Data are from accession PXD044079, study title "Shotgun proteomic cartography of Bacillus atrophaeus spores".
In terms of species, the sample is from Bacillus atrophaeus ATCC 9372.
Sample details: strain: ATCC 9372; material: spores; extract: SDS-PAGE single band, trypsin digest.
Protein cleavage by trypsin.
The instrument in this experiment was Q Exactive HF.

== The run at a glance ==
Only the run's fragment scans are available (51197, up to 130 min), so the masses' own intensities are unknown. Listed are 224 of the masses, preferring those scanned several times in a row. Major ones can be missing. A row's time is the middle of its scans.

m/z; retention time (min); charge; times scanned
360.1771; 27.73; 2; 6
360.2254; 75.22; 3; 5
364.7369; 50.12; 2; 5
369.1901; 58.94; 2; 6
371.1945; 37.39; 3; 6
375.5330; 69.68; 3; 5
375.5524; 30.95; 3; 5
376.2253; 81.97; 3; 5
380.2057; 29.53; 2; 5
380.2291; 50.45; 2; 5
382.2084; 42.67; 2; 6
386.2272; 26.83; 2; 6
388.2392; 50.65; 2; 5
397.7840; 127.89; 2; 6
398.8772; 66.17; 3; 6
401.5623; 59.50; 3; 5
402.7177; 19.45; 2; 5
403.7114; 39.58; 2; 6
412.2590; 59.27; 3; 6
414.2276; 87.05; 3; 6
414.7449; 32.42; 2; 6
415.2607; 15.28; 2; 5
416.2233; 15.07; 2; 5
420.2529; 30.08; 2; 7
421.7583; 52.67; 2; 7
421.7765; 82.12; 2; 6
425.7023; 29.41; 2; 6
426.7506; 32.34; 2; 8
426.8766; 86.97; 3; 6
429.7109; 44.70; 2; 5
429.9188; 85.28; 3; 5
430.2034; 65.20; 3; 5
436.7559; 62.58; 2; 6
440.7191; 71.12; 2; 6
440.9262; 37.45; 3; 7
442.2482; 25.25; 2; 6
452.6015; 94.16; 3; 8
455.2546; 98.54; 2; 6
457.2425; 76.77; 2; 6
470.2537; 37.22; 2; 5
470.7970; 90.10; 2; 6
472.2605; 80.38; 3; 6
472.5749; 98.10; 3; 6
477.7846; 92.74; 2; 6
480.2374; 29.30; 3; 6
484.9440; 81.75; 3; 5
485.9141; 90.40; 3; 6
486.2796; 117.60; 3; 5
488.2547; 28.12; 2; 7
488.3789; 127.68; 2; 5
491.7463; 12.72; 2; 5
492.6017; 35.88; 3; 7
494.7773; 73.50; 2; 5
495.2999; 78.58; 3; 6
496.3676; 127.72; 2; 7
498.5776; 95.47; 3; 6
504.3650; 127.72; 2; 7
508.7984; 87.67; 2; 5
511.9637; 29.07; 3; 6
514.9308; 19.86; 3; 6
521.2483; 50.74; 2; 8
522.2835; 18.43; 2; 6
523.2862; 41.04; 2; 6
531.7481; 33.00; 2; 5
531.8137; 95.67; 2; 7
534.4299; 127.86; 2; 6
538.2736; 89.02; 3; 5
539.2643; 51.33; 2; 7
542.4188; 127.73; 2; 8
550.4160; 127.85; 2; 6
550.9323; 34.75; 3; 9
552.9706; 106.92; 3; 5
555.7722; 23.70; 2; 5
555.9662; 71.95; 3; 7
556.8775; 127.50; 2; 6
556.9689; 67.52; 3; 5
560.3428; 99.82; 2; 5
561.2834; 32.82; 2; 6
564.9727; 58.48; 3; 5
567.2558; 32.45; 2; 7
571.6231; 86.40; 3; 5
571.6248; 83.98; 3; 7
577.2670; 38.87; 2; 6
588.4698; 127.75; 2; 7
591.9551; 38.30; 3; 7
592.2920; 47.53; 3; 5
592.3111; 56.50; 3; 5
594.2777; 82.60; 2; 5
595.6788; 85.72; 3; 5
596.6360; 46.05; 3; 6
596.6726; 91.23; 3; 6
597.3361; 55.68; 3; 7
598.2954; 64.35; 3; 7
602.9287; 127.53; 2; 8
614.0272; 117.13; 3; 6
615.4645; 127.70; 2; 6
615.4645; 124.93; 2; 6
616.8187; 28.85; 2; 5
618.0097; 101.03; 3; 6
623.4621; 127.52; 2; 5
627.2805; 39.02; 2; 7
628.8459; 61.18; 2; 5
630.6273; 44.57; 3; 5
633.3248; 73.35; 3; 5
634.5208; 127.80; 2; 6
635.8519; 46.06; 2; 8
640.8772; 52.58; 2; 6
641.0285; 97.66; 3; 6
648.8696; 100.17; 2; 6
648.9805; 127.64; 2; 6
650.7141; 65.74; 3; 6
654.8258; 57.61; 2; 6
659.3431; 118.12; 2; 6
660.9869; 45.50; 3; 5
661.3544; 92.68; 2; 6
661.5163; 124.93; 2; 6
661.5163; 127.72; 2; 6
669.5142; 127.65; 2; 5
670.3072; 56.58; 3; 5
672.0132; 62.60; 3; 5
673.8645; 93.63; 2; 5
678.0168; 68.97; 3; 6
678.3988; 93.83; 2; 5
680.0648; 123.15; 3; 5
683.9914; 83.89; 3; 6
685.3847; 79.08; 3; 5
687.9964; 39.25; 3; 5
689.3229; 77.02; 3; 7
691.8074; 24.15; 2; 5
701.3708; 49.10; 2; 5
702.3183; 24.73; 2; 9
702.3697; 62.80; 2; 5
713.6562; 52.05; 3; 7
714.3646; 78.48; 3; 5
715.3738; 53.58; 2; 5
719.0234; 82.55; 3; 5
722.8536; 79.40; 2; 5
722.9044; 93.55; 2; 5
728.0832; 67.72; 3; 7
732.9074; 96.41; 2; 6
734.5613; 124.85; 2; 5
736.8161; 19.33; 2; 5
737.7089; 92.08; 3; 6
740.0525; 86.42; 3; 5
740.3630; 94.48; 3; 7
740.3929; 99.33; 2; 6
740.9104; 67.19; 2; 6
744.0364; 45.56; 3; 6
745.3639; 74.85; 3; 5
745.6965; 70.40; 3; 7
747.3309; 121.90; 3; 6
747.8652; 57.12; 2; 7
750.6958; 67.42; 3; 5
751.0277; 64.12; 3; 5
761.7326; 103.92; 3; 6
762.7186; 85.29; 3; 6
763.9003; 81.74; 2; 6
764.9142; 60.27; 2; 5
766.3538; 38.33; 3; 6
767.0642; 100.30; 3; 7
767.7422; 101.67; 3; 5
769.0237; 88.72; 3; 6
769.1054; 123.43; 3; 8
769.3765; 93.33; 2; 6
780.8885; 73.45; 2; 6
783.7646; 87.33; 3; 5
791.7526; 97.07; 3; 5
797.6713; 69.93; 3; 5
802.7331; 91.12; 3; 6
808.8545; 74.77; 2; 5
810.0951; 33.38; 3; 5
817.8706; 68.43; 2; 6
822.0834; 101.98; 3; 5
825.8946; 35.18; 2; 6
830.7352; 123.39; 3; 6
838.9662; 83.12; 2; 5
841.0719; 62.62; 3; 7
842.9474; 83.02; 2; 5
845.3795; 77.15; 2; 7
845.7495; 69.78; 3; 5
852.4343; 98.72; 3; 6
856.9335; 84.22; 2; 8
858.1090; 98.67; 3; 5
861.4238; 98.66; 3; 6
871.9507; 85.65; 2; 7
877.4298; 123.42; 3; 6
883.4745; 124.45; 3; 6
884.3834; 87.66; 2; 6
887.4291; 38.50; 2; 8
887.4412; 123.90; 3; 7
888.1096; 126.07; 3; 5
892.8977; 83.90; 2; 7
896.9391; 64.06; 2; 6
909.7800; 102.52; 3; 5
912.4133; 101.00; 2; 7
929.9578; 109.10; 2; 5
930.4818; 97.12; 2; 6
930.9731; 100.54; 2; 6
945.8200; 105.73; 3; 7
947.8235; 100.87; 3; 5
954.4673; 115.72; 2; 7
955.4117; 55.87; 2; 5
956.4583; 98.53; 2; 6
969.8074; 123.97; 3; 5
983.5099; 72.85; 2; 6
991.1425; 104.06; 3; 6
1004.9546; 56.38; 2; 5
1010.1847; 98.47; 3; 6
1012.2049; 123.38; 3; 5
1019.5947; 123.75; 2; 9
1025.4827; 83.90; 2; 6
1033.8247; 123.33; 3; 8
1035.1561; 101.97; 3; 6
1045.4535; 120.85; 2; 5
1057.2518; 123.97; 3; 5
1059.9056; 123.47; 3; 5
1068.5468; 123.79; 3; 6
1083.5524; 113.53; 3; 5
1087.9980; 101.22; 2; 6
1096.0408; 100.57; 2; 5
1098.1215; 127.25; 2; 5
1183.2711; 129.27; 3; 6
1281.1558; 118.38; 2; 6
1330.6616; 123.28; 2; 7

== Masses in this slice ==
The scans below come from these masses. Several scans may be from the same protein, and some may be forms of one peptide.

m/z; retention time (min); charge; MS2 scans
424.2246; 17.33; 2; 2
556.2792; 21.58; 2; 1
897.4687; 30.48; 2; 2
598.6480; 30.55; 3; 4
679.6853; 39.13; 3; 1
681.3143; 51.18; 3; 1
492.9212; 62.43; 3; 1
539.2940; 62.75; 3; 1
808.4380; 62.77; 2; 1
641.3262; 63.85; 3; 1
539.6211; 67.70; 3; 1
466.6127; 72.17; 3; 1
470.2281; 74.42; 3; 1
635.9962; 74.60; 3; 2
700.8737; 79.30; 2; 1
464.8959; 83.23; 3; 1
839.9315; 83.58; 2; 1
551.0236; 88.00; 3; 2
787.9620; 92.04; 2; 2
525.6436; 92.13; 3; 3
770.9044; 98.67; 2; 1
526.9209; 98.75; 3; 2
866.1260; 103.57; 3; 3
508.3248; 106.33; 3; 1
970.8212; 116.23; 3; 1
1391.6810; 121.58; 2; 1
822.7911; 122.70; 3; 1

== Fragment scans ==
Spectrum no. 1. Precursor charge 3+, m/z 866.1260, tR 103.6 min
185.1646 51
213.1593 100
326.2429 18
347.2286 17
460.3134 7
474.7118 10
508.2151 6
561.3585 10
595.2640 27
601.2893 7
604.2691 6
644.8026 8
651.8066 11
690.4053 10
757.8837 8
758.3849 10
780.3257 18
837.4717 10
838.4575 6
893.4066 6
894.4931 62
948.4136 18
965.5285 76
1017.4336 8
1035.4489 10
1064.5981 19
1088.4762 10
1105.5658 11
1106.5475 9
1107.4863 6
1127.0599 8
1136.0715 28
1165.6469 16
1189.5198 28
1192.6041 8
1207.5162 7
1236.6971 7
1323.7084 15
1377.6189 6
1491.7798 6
Fragment ions:
213.1593,b2
965.5285,y9
894.4931,y8
185.1646,a2
1136.0715,y23 2+
1064.5981,y10
326.2429,b3
347.2286,y3
1165.6469,y11
1323.7084,y13
1105.5658,b11
690.4053,y6
837.4717,y7
758.3849,b16-NH3 2+
561.3585,y5
757.8837,b16-H2O 2+
1192.6041,y24 2+
1127.0599,y23-H2O 2+
1236.6971,y12
460.3134,y4
508.2151,internal PDSAH
First choice: VIIPDSAHGTNPASATVAGFETITVK
Confidence in the match: firm

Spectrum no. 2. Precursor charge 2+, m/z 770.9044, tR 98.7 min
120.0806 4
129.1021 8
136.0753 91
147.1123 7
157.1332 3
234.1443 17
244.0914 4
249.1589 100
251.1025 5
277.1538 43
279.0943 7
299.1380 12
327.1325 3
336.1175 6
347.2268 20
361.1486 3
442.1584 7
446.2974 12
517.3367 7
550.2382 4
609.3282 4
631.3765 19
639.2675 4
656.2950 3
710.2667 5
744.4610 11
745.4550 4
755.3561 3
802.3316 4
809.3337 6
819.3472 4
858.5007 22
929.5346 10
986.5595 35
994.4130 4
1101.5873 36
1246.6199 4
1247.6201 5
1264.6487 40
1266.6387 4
Fragment ions:
249.1589,a2
136.0753,immonium Y
277.1538,b2
1264.6487,y12
1101.5873,y11
986.5595,y10
858.5007,y8
347.2268,y3
631.3765,y6
234.1443,y2
446.2974,y4
299.1380,internal YY-CO
744.4610,y7
929.5346,y9
129.1021,y1-H2O
147.1123,y1
279.0943,internal YD
517.3367,y5
442.1584,internal YYD
336.1175,internal YDG
1247.6201,y12-NH3
251.1025,internal YD-CO
244.0914,internal DGA
327.1325,internal YY
First choice: LYYDGANLNAVLSK
Confidence in the match: firm
Probably co-isolated: AIPGALNGVMFNQGQVC(cam)C(cam)AGSR [z=3] - y5 550.2382, y6 710.2667, y7 809.3337, y9 994.4130

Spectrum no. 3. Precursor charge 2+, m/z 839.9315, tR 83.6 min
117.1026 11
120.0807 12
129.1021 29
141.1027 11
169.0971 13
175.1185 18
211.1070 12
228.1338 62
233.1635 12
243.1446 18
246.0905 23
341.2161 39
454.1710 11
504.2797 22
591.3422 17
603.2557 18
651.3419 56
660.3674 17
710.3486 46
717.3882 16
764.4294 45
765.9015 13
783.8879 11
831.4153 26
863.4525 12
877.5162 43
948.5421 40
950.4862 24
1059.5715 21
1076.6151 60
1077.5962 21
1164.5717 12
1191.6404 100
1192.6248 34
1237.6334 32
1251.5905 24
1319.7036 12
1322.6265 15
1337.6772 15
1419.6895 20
Fragment ions:
1191.6404,y10
1076.6151,y9
651.3419,y5
764.4294,y6
877.5162,y7
948.5421,y8
831.4153,precursor-NH3 2+
246.0905,b2
504.2797,y4
1059.5715,y9-NH3
243.1446,internal NK
603.2557,b5
175.1185,y1
660.3674,y11 2+
717.3882,y12 2+
765.9015,y13-NH3 2+
120.0807,immonium F
First choice: MNNKDQALIFELSR
Confidence in the match: firm

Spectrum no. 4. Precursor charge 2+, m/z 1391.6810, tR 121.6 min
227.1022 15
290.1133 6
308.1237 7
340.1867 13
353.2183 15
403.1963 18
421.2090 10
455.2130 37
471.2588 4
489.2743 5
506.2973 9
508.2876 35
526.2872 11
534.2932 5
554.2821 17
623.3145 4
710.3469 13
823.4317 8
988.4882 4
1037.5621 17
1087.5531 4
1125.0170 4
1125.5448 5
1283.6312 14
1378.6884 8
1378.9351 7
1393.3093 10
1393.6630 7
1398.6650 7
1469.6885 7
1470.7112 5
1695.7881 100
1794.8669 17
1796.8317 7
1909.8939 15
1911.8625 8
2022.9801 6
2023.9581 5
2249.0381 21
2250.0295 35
Fragment ions:
1695.7881,y15
455.2130,internal PELD
2250.0295,y20 13C
508.2876,y4
2249.0381,y20
403.1963,b4-H2O
1794.8669,y16
1037.5621,y9
554.2821,internal PELDV
227.1022,internal PE
1909.8939,y17
1283.6312,y11
340.1867,internal LPE
710.3469,y6
421.2090,b4
506.2973,a5
823.4317,y7
1469.6885,y13
1398.6650,y12
308.1237,internal GYS
290.1133,internal GYS-H2O
2022.9801,y18
534.2932,b5
623.3145,y5
988.4882,b9
1125.0170,y20 2+
1087.5531,b10
First choice: IGYSLPELDVPEADMDTLLSDGYIR
Confidence in the match: firm

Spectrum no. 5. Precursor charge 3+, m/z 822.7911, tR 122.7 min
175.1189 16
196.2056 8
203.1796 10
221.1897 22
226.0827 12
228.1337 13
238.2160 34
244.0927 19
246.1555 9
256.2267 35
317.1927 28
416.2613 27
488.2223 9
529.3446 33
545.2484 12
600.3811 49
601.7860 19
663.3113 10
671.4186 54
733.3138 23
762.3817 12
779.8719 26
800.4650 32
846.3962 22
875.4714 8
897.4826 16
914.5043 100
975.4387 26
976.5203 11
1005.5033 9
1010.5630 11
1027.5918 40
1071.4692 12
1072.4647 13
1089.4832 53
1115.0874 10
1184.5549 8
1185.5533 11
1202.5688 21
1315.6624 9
Fragment ions: none made
First choice: unidentified

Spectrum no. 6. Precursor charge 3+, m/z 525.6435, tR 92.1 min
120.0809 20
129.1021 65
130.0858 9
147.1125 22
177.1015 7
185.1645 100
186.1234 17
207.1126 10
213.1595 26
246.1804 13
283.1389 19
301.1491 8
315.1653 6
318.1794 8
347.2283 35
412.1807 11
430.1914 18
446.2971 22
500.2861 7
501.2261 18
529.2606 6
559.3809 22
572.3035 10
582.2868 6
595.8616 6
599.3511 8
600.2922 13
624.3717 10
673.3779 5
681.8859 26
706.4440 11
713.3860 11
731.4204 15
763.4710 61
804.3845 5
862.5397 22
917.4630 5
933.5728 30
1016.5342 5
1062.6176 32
Fragment ions:
185.1645,a2
129.1021,y1-H2O
763.4710,y7
347.2283,y3
1062.6176,y10
933.5728,y9
213.1595,b2
681.8859,y13 2+
147.1125,y1
446.2971,y4
862.5397,y8
559.3809,y5
120.0809,immonium F
430.1914,internal DGKE
186.1234,internal GK
731.4204,y14 2+
246.1804,y2
713.3860,b7
706.4440,y6
624.3717,y12 2+
130.0858,y1-NH3
301.1491,internal DGK
318.1794,internal GFL
315.1653,internal GKE
595.8616,y11 2+
673.3779,y13-NH3 2+
1016.5342,b10
First choice: IVDGKEAVGFLVTVK
Confidence in the match: firm

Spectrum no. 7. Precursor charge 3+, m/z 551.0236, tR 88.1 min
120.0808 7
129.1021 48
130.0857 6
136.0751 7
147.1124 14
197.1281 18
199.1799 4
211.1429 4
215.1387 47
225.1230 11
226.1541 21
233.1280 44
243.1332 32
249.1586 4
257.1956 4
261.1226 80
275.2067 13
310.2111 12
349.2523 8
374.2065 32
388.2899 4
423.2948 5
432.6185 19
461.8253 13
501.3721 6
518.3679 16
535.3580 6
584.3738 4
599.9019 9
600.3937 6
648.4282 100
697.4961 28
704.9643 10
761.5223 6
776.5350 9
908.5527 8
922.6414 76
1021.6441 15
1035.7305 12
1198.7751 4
Fragment ions:
648.4282,y11 2+
261.1226,internal PY
922.6414,y8
129.1021,y1-H2O
215.1387,a2
233.1280,internal PY-CO
374.2065,internal IPY
243.1332,b2
697.4961,y6
226.1541,internal PK
432.6185,y11 3+
197.1281,internal PV
518.3679,y9 2+
147.1124,y1
275.2067,y2
461.8253,y8 2+
1035.7305,y9
310.2111,internal PVL
225.1230,b2-H2O
704.9643,y12 2+
599.9019,y10 2+
349.2523,y6 2+
136.0751,immonium Y
501.3721,y4
535.3580,internal PKPVL
130.0857,y1-NH3
761.5223,y13 2+
423.2948,internal PVLI
1198.7751,y10
388.2899,y3
211.1429,internal IP
257.1956,y2-H2O
First choice: ELIPYLPKPVLIKK
Confidence in the match: firm

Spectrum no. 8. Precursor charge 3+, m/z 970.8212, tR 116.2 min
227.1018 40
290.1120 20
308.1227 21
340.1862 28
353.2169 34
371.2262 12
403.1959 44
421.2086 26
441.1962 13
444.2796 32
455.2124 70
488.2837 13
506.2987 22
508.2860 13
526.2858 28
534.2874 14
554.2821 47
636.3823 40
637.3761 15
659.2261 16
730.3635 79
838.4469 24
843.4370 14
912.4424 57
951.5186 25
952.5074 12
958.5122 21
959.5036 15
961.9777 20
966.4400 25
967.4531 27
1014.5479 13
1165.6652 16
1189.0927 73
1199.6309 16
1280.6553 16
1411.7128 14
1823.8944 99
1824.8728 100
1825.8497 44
Compared with scan 4, the neutral mass is about 128.09 Da heavier. Shared peaks include that scan's b4 and b5. Shifted by that mass: that scan's y4 to 636.3823 (y5 here), y6 to 838.4469 (y7 here), y7 to 951.5186 (y8 here), y9 to 1165.6652 (y10 here), y11 to 1411.7128 (y12 here).
Fragment ions:
1823.8944,y16
1189.0927,y21 2+
455.2124,internal PELD
912.4424,y16 2+
554.2821,internal PELDV
403.1959,b4-H2O
636.3823,y5
340.1862,internal LPE
421.2086,b4
951.5186,y8
838.4469,y7
506.2987,a5
308.1227,internal GYS
290.1120,internal GYS-H2O
961.9777,y17 2+
1165.6652,y10
1411.7128,y12
534.2874,b5
441.1962,internal DVPE
First choice: IGYSLPELDVPEADMDTLLSDGYIRK
Confidence in the match: good

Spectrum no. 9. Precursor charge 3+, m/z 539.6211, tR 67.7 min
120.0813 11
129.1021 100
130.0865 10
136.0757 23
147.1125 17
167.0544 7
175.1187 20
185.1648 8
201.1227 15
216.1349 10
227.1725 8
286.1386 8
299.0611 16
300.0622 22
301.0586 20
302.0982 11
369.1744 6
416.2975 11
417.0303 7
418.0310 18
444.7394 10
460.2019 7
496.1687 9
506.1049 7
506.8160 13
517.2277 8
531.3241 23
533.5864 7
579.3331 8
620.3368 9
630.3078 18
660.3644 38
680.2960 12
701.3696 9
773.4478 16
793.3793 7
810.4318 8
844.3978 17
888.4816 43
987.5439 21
Fragment ions:
888.4816,y7
660.3644,y5
531.3241,y4
987.5439,y8
175.1187,y1
630.3078,b6
844.3978,b8
773.4478,y6
302.0982,internal EN(deam)G
416.2975,y3
444.7394,y7 2+
216.1349,b2
701.3696,y12 2+
517.2277,b5
286.1386,internal N(deam)GL
579.3331,y10 2+
460.2019,b4
First choice: SKEN(deam)GLVDLEDLKR
Confidence in the match: firm

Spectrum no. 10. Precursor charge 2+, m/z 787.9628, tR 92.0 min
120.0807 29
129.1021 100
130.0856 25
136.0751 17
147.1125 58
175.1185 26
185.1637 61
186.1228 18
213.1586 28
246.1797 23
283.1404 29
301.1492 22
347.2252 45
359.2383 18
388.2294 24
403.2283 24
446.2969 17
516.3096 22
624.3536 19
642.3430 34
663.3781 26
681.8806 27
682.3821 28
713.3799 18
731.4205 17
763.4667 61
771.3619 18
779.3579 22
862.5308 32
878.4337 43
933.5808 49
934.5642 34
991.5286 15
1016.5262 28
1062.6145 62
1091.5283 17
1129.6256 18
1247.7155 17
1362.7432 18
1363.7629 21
The same neutral mass as scan 6, in a different charge state and at about the same time. Shared peaks include scan 6's y3, y4, y7, y8, y9, y10, y13 2+ and y14 2+.
Fragment ions:
129.1021,y1-H2O
1062.6145,y10
763.4667,y7
185.1637,a2
147.1125,y1
933.5808,y9
347.2252,y3
642.3430,b6
862.5308,y8
120.0807,immonium F
1016.5262,b10
682.3821,y13 2+ 13C
213.1586,b2
681.8806,y13 2+
130.0856,y1-NH3
246.1797,y2
301.1492,internal DGK
1129.6256,b11
186.1228,internal GK
713.3799,b7
1362.7432,y13
446.2969,y4
731.4205,y14 2+
1247.7155,y12
First choice: IVDGKEAVGFLVTVK
Confidence in the match: firm

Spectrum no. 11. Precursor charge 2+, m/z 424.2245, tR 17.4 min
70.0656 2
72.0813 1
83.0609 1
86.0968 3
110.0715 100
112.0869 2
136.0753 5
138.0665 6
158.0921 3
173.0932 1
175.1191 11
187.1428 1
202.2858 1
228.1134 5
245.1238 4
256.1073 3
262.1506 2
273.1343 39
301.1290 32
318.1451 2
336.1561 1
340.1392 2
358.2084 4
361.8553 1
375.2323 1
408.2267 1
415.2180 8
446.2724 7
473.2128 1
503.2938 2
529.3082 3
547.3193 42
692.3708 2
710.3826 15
Fragment ions:
110.0715,immonium H
547.3193,y5
273.1343,a2
301.1290,b2
710.3826,y6
175.1191,y1
415.2180,precursor-H2O 2+
446.2724,y4
136.0753,immonium Y
245.1238,y2-NH3
358.2084,y3-NH3
86.0968,immonium L/I
529.3082,y5-H2O
158.0921,y1-NH3
112.0869,immonium R-NH3
318.1451,internal YTA-H2O
262.1506,y2
692.3708,y6-H2O
375.2323,y3
336.1561,internal YTA
473.2128,b4
173.0932,internal TA
First choice: HYTALSR
Confidence in the match: firm

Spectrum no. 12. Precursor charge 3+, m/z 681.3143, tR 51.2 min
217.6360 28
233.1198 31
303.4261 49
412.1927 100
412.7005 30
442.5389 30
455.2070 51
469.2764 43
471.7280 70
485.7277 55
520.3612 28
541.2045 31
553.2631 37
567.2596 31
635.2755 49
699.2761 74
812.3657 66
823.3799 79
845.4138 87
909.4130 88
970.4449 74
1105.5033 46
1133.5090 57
Fragment ions:
412.1927,b8 2+
909.4130,y8
845.4138,y8-CH4SO
823.3799,b8
970.4449,b9
699.2761,y6
812.3657,y7
1133.5090,b10
485.7277,b9 2+
455.2070,y8 2+
635.2755,y6-CH4SO
567.2596,b10 2+
233.1198,b4 2+
First choice: RNHGVDSGFYPLGSC(cam)TM(ox)K
Confidence in the match: good

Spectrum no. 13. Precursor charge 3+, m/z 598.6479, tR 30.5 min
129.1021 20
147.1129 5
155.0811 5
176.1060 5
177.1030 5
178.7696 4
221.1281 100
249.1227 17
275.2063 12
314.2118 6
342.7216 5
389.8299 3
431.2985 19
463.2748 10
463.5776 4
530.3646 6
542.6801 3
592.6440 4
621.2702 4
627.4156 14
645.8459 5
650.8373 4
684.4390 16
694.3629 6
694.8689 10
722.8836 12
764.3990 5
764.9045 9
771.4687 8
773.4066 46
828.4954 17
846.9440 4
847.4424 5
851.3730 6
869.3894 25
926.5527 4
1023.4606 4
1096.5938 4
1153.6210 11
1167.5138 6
Fragment ions:
221.1281,a2
773.4066,y18 2+
869.3894,b10
129.1021,y1-H2O
431.2985,y4
249.1227,b2
828.4954,y9
684.4390,y7
627.4156,y6
275.2063,y2
722.8836,y17 2+
1153.6210,y14
463.2748,y10 2+
764.9045,y18-H2O 2+ 13C
771.4687,y8
851.3730,b10-H2O
1167.5138,b14
314.2118,y6 2+
530.3646,y5
645.8459,y15 2+
847.4424,y19 2+ 13C
764.3990,y18-H2O 2+
147.1129,y1
342.7216,y7 2+
155.0811,internal GP
1023.4606,b12
592.6440,precursor-H2O 3+
846.9440,y19 2+
First choice: TFTGPHGGGGPGSGPVGVKK
Confidence in the match: firm

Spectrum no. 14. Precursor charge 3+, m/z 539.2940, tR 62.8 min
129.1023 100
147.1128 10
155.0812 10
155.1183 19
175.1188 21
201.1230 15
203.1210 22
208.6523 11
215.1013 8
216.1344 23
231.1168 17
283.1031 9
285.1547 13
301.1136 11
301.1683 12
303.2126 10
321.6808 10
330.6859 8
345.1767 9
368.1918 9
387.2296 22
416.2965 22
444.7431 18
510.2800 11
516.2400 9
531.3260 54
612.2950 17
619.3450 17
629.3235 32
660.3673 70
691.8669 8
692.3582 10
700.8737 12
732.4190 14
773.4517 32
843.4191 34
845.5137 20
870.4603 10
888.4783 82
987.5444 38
Relative to scan 9, this peptide measures about 0.98 Da lighter. Recurring here: scan 9's y1, y3, y4, y5, y6, y7, y7 2+ and y8. Shifted by that mass, divided by the ion's charge: that scan's b5 to 516.2400, b6 to 629.3235, b8 to 843.4191, y12 2+ to 700.8737.
Fragment ions:
888.4783,y7
660.3673,y5
531.3260,y4
987.5444,y8
843.4191,b8
629.3235,b6
773.4517,y6
216.1344,b2
416.2965,y3
387.2296,y6 2+
175.1188,y1
444.7431,y7 2+
612.2950,b6-NH3
285.1547,internal NGL
700.8737,y12 2+
510.2800,y13 3+
301.1136,internal ENG
208.6523,y3 2+
870.4603,y7-H2O
303.2126,y2
692.3582,y12-NH3 2+
321.6808,y5-H2O 2+
283.1031,internal ENG-H2O
516.2400,b5
345.1767,b3
691.8669,y12-H2O 2+
215.1013,internal VD
330.6859,y5 2+
First choice: SKENGLVDLEDLKR
Confidence in the match: firm

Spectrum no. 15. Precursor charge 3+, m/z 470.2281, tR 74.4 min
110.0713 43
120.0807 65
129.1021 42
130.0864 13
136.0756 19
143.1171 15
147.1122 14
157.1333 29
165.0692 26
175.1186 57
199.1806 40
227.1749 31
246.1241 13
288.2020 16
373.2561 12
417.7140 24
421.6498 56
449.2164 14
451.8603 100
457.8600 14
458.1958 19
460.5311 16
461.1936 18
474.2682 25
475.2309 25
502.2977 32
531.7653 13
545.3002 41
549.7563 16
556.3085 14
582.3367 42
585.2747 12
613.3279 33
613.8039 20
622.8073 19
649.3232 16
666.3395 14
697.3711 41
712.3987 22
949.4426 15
Fragment ions:
120.0807,immonium F
175.1186,y1
110.0713,immonium H
582.3367,y4
697.3711,y5
475.2309,y7 2+
417.7140,y6 2+
622.8073,y10-NH3 2+
288.2020,y2
949.4426,y7
531.7653,y8 2+
First choice: M(ox)QAIDHDFFIR
Confidence in the match: firm

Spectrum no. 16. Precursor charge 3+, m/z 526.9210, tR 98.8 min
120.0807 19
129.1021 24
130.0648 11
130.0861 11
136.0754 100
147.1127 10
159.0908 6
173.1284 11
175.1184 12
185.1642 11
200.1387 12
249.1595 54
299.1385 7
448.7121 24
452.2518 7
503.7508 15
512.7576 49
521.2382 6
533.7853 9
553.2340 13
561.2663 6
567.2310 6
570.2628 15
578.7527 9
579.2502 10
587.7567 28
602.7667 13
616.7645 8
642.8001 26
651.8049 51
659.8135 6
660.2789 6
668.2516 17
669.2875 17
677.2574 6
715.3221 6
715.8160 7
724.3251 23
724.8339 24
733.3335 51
Fragment ions:
136.0754,immonium Y
249.1595,a2
733.3335,y13 2+
651.8049,y12 2+
642.8001,y12-H2O 2+
129.1021,y1-H2O
724.8339,y13-NH3 2+
724.3251,y13-H2O 2+
570.2628,y11 2+
130.0861,y1-NH3
147.1127,y1
521.2382,precursor-NH3 3+
561.2663,y11-H2O 2+
First choice: LYYDGANLNAVLSK and a calcium ion in place of two protons (+37.947 Da), position not fixed by the fragments
Confidence in the match: speculative

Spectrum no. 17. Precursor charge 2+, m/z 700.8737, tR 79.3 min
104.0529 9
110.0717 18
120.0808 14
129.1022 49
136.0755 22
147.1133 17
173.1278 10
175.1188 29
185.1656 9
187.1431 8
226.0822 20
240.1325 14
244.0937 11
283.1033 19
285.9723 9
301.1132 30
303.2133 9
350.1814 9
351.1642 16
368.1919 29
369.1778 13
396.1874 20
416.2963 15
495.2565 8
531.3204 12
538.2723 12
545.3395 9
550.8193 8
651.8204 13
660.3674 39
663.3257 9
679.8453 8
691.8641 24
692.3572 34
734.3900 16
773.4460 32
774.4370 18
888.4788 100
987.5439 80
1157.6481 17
Compared with scan 14, the neutral mass is about 215.13 Da lighter. Shared peaks include scan 14's y1, y2, y3, y4, y5, y6, y7 and y8. Moved by the same mass: scan 14's b5 to 301.1132 (b3 here).
Fragment ions:
888.4788,y7
987.5439,y8
660.3674,y5
692.3572,precursor-NH3 2+
773.4460,y6
301.1132,b3
175.1188,y1
691.8641,precursor-H2O 2+
226.0822,b2-H2O
396.1874,b4-H2O
283.1033,b3-H2O
1157.6481,y10
416.2963,y3
531.3204,y4
244.0937,b2
303.2133,y2
550.8193,y9 2+
495.2565,b5-H2O
First choice: ENGLVDLEDLKR
Confidence in the match: firm

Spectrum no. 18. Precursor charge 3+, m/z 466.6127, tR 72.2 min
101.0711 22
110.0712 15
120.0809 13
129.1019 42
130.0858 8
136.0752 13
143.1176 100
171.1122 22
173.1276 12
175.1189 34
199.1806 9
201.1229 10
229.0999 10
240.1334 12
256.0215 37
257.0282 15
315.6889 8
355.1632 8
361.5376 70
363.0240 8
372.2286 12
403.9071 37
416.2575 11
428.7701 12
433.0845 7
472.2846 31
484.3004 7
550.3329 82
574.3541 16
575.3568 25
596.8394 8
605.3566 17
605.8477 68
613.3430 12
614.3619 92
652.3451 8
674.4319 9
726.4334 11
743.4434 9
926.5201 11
Fragment ions:
143.1176,a2
614.3619,y11 2+
550.3329,y10 2+
605.8477,y11-NH3 2+
175.1189,y1
472.2846,y8 2+
101.0711,immonium Q
171.1122,b2
605.3566,y11-H2O 2+
613.3430,y5-NH3
372.2286,y6 2+
428.7701,y7 2+
173.1276,internal SL-CO
726.4334,y6-NH3
201.1229,internal SL
743.4434,y6
315.6889,y5 2+
484.3004,y4-NH3
First choice: AVQGVSLIEAVRR
Confidence in the match: firm

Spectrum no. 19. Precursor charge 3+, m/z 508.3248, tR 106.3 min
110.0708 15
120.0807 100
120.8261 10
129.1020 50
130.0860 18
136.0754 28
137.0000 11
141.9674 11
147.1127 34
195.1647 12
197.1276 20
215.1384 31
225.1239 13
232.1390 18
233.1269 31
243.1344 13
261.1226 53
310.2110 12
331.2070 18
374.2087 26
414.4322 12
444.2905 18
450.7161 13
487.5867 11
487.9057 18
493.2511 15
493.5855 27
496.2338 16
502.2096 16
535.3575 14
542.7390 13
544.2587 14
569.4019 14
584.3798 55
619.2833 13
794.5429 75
Against scan 7, this peptide measures about 128.10 Da lighter. Recurring here: scan 7's b2 and y1. Moved by the same mass, divided by the ion's charge: scan 7's y6 to 569.4019 (y5 here), y8 to 794.5429 (y7 here), y11 2+ to 584.3798 (y10 2+ here).
Fragment ions:
794.5429,y7
584.3798,y10 2+
129.1020,y1-H2O
147.1127,y1
215.1384,a2
136.0754,immonium Y
374.2087,internal IPY
130.0860,y1-NH3
535.3575,internal PKPVL
569.4019,y5
225.1239,b2-H2O
243.1344,b2
310.2110,internal PVL
First choice: ELIPYLPKPVLIK
Confidence in the match: good

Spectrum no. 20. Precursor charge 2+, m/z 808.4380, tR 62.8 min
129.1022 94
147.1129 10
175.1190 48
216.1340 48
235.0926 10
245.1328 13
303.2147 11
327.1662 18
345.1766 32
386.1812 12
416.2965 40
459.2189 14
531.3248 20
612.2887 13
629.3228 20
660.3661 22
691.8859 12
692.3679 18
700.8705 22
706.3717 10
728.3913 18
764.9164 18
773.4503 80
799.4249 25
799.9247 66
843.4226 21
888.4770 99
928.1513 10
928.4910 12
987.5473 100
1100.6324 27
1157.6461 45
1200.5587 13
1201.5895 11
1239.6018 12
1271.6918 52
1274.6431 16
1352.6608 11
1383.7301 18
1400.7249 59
The same neutral mass as scan 14, at another charge and at about the same time. Shared peaks include scan 14's y2, y3, y4, y5, y6, y7, y8 and y12 2+.
Fragment ions:
987.5473,y8
888.4770,y7
773.4503,y6
799.9247,precursor-NH3 2+
1400.7249,y12
1271.6918,y11
216.1340,b2
175.1190,y1
1157.6461,y10
416.2965,y3
345.1766,b3
1100.6324,y9
799.4249,precursor-H2O 2+
660.3661,y5
700.8705,y12 2+
843.4226,b8
629.3228,b6
531.3248,y4
728.3913,b7
764.9164,y13 2+
327.1662,b3-H2O
459.2189,b4
1200.5587,b11
303.2147,y2
First choice: SKENGLVDLEDLKR
Confidence in the match: firm

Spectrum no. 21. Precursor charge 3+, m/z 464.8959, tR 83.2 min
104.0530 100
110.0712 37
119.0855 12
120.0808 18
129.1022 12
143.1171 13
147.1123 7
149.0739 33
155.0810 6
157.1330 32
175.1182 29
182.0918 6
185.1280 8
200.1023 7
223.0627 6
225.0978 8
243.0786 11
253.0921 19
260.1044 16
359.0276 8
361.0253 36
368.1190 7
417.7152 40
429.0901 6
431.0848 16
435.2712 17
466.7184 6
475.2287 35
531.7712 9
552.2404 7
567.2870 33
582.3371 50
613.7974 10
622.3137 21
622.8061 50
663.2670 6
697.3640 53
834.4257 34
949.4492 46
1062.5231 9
Compared with scan 15, this peptide measures about 16.00 Da lighter. Recurring here: that scan's y1, y4, y5, y6 2+, y7, y7 2+ and y8 2+.
Fragment ions:
104.0530,immonium M
697.3640,y5
582.3371,y4
622.8061,y10-NH3 2+
949.4492,y7
417.7152,y6 2+
110.0712,immonium H
475.2287,y7 2+
834.4257,y6
567.2870,y9 2+
157.1330,internal AI-CO
175.1182,y1
622.3137,y10-H2O 2+
253.0921,internal DH
120.0808,immonium F
435.2712,y3
260.1044,b2
243.0786,b2-NH3
531.7712,y8 2+
1062.5231,y8
185.1280,internal AI
225.0978,internal DH-CO
200.1023,internal QA
368.1190,internal DHD
466.7184,y7-NH3 2+
First choice: MQAIDHDFFIR
Confidence in the match: firm

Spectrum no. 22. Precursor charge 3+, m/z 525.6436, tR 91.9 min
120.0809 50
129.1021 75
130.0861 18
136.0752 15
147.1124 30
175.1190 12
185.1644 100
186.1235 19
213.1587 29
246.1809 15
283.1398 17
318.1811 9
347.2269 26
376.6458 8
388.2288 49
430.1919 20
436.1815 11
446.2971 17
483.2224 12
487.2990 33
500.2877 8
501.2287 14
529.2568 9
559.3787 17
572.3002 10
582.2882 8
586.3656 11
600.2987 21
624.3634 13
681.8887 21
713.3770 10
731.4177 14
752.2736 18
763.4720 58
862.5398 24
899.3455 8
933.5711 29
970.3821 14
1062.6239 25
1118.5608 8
Same precursor as scan 6 and at about the same time. Shared peaks include that scan's y5, y7, y8, y9, y10, y12 2+, y13 2+ and y14 2+.
Fragment ions:
185.1644,a2
129.1021,y1-H2O
763.4720,y7
120.0809,immonium F
147.1124,y1
933.5711,y9
213.1587,b2
347.2269,y3
1062.6239,y10
862.5398,y8
681.8887,y13 2+
430.1919,internal DGKE
186.1235,internal GK
130.0861,y1-NH3
559.3787,y5
446.2971,y4
246.1809,y2
731.4177,y14 2+
624.3634,y12 2+
713.3770,b7
318.1811,internal GFL
First choice: IVDGKEAVGFLVTVK
Confidence in the match: firm

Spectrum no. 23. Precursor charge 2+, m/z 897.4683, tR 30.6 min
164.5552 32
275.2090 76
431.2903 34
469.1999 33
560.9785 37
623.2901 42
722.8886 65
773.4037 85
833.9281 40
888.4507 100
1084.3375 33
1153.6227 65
Same neutral mass as scan 13, in a different charge state and at about the same time. The peaks in common include that scan's y2, y4, y14, y17 2+ and y18 2+.
Fragment ions:
888.4507,precursor-H2O 2+
773.4037,y18 2+
275.2090,y2
722.8886,y17 2+
1153.6227,y14
623.2901,b6-H2O
431.2903,y4
First choice: TFTGPHGGGGPGSGPVGVKK
Confidence in the match: good

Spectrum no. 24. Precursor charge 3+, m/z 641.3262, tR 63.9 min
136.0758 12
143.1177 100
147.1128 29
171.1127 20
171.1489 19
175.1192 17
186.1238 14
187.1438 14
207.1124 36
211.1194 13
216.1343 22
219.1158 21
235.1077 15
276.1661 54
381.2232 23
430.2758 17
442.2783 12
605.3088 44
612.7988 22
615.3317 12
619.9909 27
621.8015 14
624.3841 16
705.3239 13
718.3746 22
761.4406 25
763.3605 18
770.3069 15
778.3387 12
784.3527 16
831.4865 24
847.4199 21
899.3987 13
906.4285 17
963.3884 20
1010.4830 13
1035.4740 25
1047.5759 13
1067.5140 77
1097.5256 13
Fragment ions:
147.1128,y1
619.9909,precursor-CH4SO 3+
761.4406,y6
381.2232,y6 2+
963.3884,b9
763.3605,b14 2+
624.3841,y5
899.3987,b9-CH4SO
211.1194,b2-NH3
First choice: ARPGDM(ox)GFDVVHLNLHK
Confidence in the match: good

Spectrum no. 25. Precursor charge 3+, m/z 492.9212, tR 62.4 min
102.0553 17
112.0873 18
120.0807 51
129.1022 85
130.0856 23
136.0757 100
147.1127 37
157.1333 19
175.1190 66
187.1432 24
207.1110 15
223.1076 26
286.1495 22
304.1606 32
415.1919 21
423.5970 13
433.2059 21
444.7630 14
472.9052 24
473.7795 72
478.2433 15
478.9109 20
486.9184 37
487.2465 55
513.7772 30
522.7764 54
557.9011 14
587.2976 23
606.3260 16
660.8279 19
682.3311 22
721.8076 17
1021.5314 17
Fragment ions:
175.1190,y1
487.2465,precursor-NH3 3+
522.7764,b9 2+
486.9184,precursor-H2O 3+
304.1606,y2
513.7772,b9-H2O 2+
587.2976,b10 2+
286.1495,y2-H2O
682.3311,y11 2+
433.2059,y3
415.1919,y3-H2O
112.0873,immonium R-NH3
102.0553,immonium E
First choice: IQLRPVAIDEER and a calcium ion in place of two protons (+37.947 Da), position not fixed by the fragments
Confidence in the match: tentative

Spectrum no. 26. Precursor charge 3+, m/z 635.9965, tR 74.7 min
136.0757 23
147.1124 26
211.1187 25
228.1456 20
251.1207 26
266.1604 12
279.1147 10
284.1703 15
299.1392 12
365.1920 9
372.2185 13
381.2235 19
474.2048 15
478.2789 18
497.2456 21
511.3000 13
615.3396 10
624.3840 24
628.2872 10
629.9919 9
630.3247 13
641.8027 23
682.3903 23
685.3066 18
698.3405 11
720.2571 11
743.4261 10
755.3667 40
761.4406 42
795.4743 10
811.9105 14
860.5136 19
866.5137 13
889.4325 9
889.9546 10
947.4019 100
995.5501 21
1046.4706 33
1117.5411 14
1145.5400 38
Relative to scan 24, the neutral mass is about 15.99 Da lighter. The peaks in common include that scan's y1, y5, y6 and y6 2+. Shifted by that mass, divided by the ion's charge: that scan's b9 to 947.4019, b14 2+ to 755.3667.
Fragment ions:
947.4019,b9
761.4406,y6
755.3667,b14 2+
1145.5400,b11
1046.4706,b10
147.1124,y1
211.1187,b2-NH3
624.3840,y5
641.8027,b12 2+
497.2456,b5
228.1456,b2
381.2235,y6 2+
860.5136,y7
685.3066,b7
478.2789,internal HLNL
284.1703,y2
474.2048,b9 2+
811.9105,b15 2+
1117.5411,a11
630.3247,precursor-NH3 3+
511.3000,y4
266.1604,y2-H2O
698.3405,b13 2+
628.2872,b6
629.9919,precursor-H2O 3+
365.1920,b4-NH3
First choice: ARPGDMGFDVVHLNLHK
Confidence in the match: firm

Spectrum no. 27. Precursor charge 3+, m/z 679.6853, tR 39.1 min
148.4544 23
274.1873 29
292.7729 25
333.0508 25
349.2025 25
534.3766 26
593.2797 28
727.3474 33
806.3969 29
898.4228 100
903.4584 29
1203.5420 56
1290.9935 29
Fragment ions:
898.4228,y17 2+
1203.5420,y11
727.3474,y13 2+
903.4584,y8
274.1873,y2
593.2797,y11-H2O 2+
First choice: LKADGVHIGQDDADAKEVR
Confidence in the match: good

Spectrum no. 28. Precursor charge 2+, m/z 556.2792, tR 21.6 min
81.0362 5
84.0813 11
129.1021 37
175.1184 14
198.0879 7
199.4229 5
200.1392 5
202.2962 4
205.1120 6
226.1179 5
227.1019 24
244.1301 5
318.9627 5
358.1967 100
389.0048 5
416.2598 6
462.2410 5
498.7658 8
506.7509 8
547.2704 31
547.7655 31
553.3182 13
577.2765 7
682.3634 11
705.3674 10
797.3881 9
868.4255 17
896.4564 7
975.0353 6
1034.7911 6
Fragment ions:
547.7655,precursor-NH3 2+
547.2704,precursor-H2O 2+
175.1184,y1
553.3182,y4
682.3634,y5
797.3881,y6
896.4564,y7
198.0879,b2-H2O
416.2598,y3
First choice: QSVDEHLQR
Confidence in the match: firm

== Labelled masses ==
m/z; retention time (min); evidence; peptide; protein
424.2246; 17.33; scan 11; HYTALSR; gcvPB
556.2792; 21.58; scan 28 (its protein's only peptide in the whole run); QSVDEHLQR; YtzC (A0ABM5M088) (rests on one peptide)
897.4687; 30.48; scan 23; TFTGPHGGGGPGSGPVGVKK; gcvPB
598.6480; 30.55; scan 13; TFTGPHGGGGPGSGPVGVKK; gcvPB
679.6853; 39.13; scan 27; LKADGVHIGQDDADAKEVR; thiE
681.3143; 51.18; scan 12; RNHGVDSGFYPLGSC(cam)TM(ox)K; gcvPB
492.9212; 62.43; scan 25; IQLRPVAIDEER with a calcium ion in place of two protons (+37.947 Da) (unlocalised) (only a guess); Dihydrolipoyllysine-residue succinyltransferase component of 2-oxoglutarate dehydrogenase complex (A0ABM5LXY8), if the peptide is right
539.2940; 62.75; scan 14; SKENGLVDLEDLKR; gcvPB
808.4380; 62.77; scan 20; SKENGLVDLEDLKR; gcvPB
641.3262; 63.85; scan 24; ARPGDM(ox)GFDVVHLNLHK; gcvPB
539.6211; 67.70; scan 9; SKEN(deam)GLVDLEDLKR; gcvPB
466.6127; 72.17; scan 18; AVQGVSLIEAVRR; thiE
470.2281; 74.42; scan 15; M(ox)QAIDHDFFIR; Acyltransferase (A0ABM5M1G0)
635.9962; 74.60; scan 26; ARPGDMGFDVVHLNLHK; gcvPB
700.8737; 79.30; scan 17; ENGLVDLEDLKR; gcvPB
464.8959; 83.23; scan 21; MQAIDHDFFIR; Acyltransferase (A0ABM5M1G0)
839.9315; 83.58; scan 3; MNNKDQALIFELSR; gcvPB
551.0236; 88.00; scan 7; ELIPYLPKPVLIKK; gcvPB
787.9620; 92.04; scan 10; IVDGKEAVGFLVTVK; Dihydrolipoyllysine-residue succinyltransferase component of 2-oxoglutarate dehydrogenase complex (A0ABM5LXY8)
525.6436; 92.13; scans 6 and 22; IVDGKEAVGFLVTVK; Dihydrolipoyllysine-residue succinyltransferase component of 2-oxoglutarate dehydrogenase complex (A0ABM5LXY8)
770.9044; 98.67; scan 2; LYYDGANLNAVLSK; gcvPB
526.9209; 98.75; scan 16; LYYDGANLNAVLSK with a calcium ion in place of two protons (+37.947 Da); the site is not settled (only a guess); gcvPB, if the peptide is right
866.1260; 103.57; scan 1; VIIPDSAHGTNPASATVAGFETITVK; gcvPB
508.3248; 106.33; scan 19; ELIPYLPKPVLIK; gcvPB
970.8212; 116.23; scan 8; IGYSLPELDVPEADMDTLLSDGYIRK; gcvPB
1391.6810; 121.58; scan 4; IGYSLPELDVPEADMDTLLSDGYIR; gcvPB
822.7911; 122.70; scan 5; unassigned; -

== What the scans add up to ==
- Scans 1, 2, 3, 4, 7, 8, 9, 11, 12, 13, 14, 17, 19, 20, 23, 24 and 26: 13 peptides of Probable glycine dehydrogenase (decarboxylating) subunit 2 (gcvPB, A0ABM5LYY3). These scans cover residues 1-14, 18-43, 59-83, 166-205 and 243-307 of its 491 residues. Scan 16 may belong here too.
- Scans 18 and 27: 2 peptides of Thiamine-phosphate synthase (thiE, A0ABM5M288). These scans cover residues 88-106 and 151-163 of its 222 residues.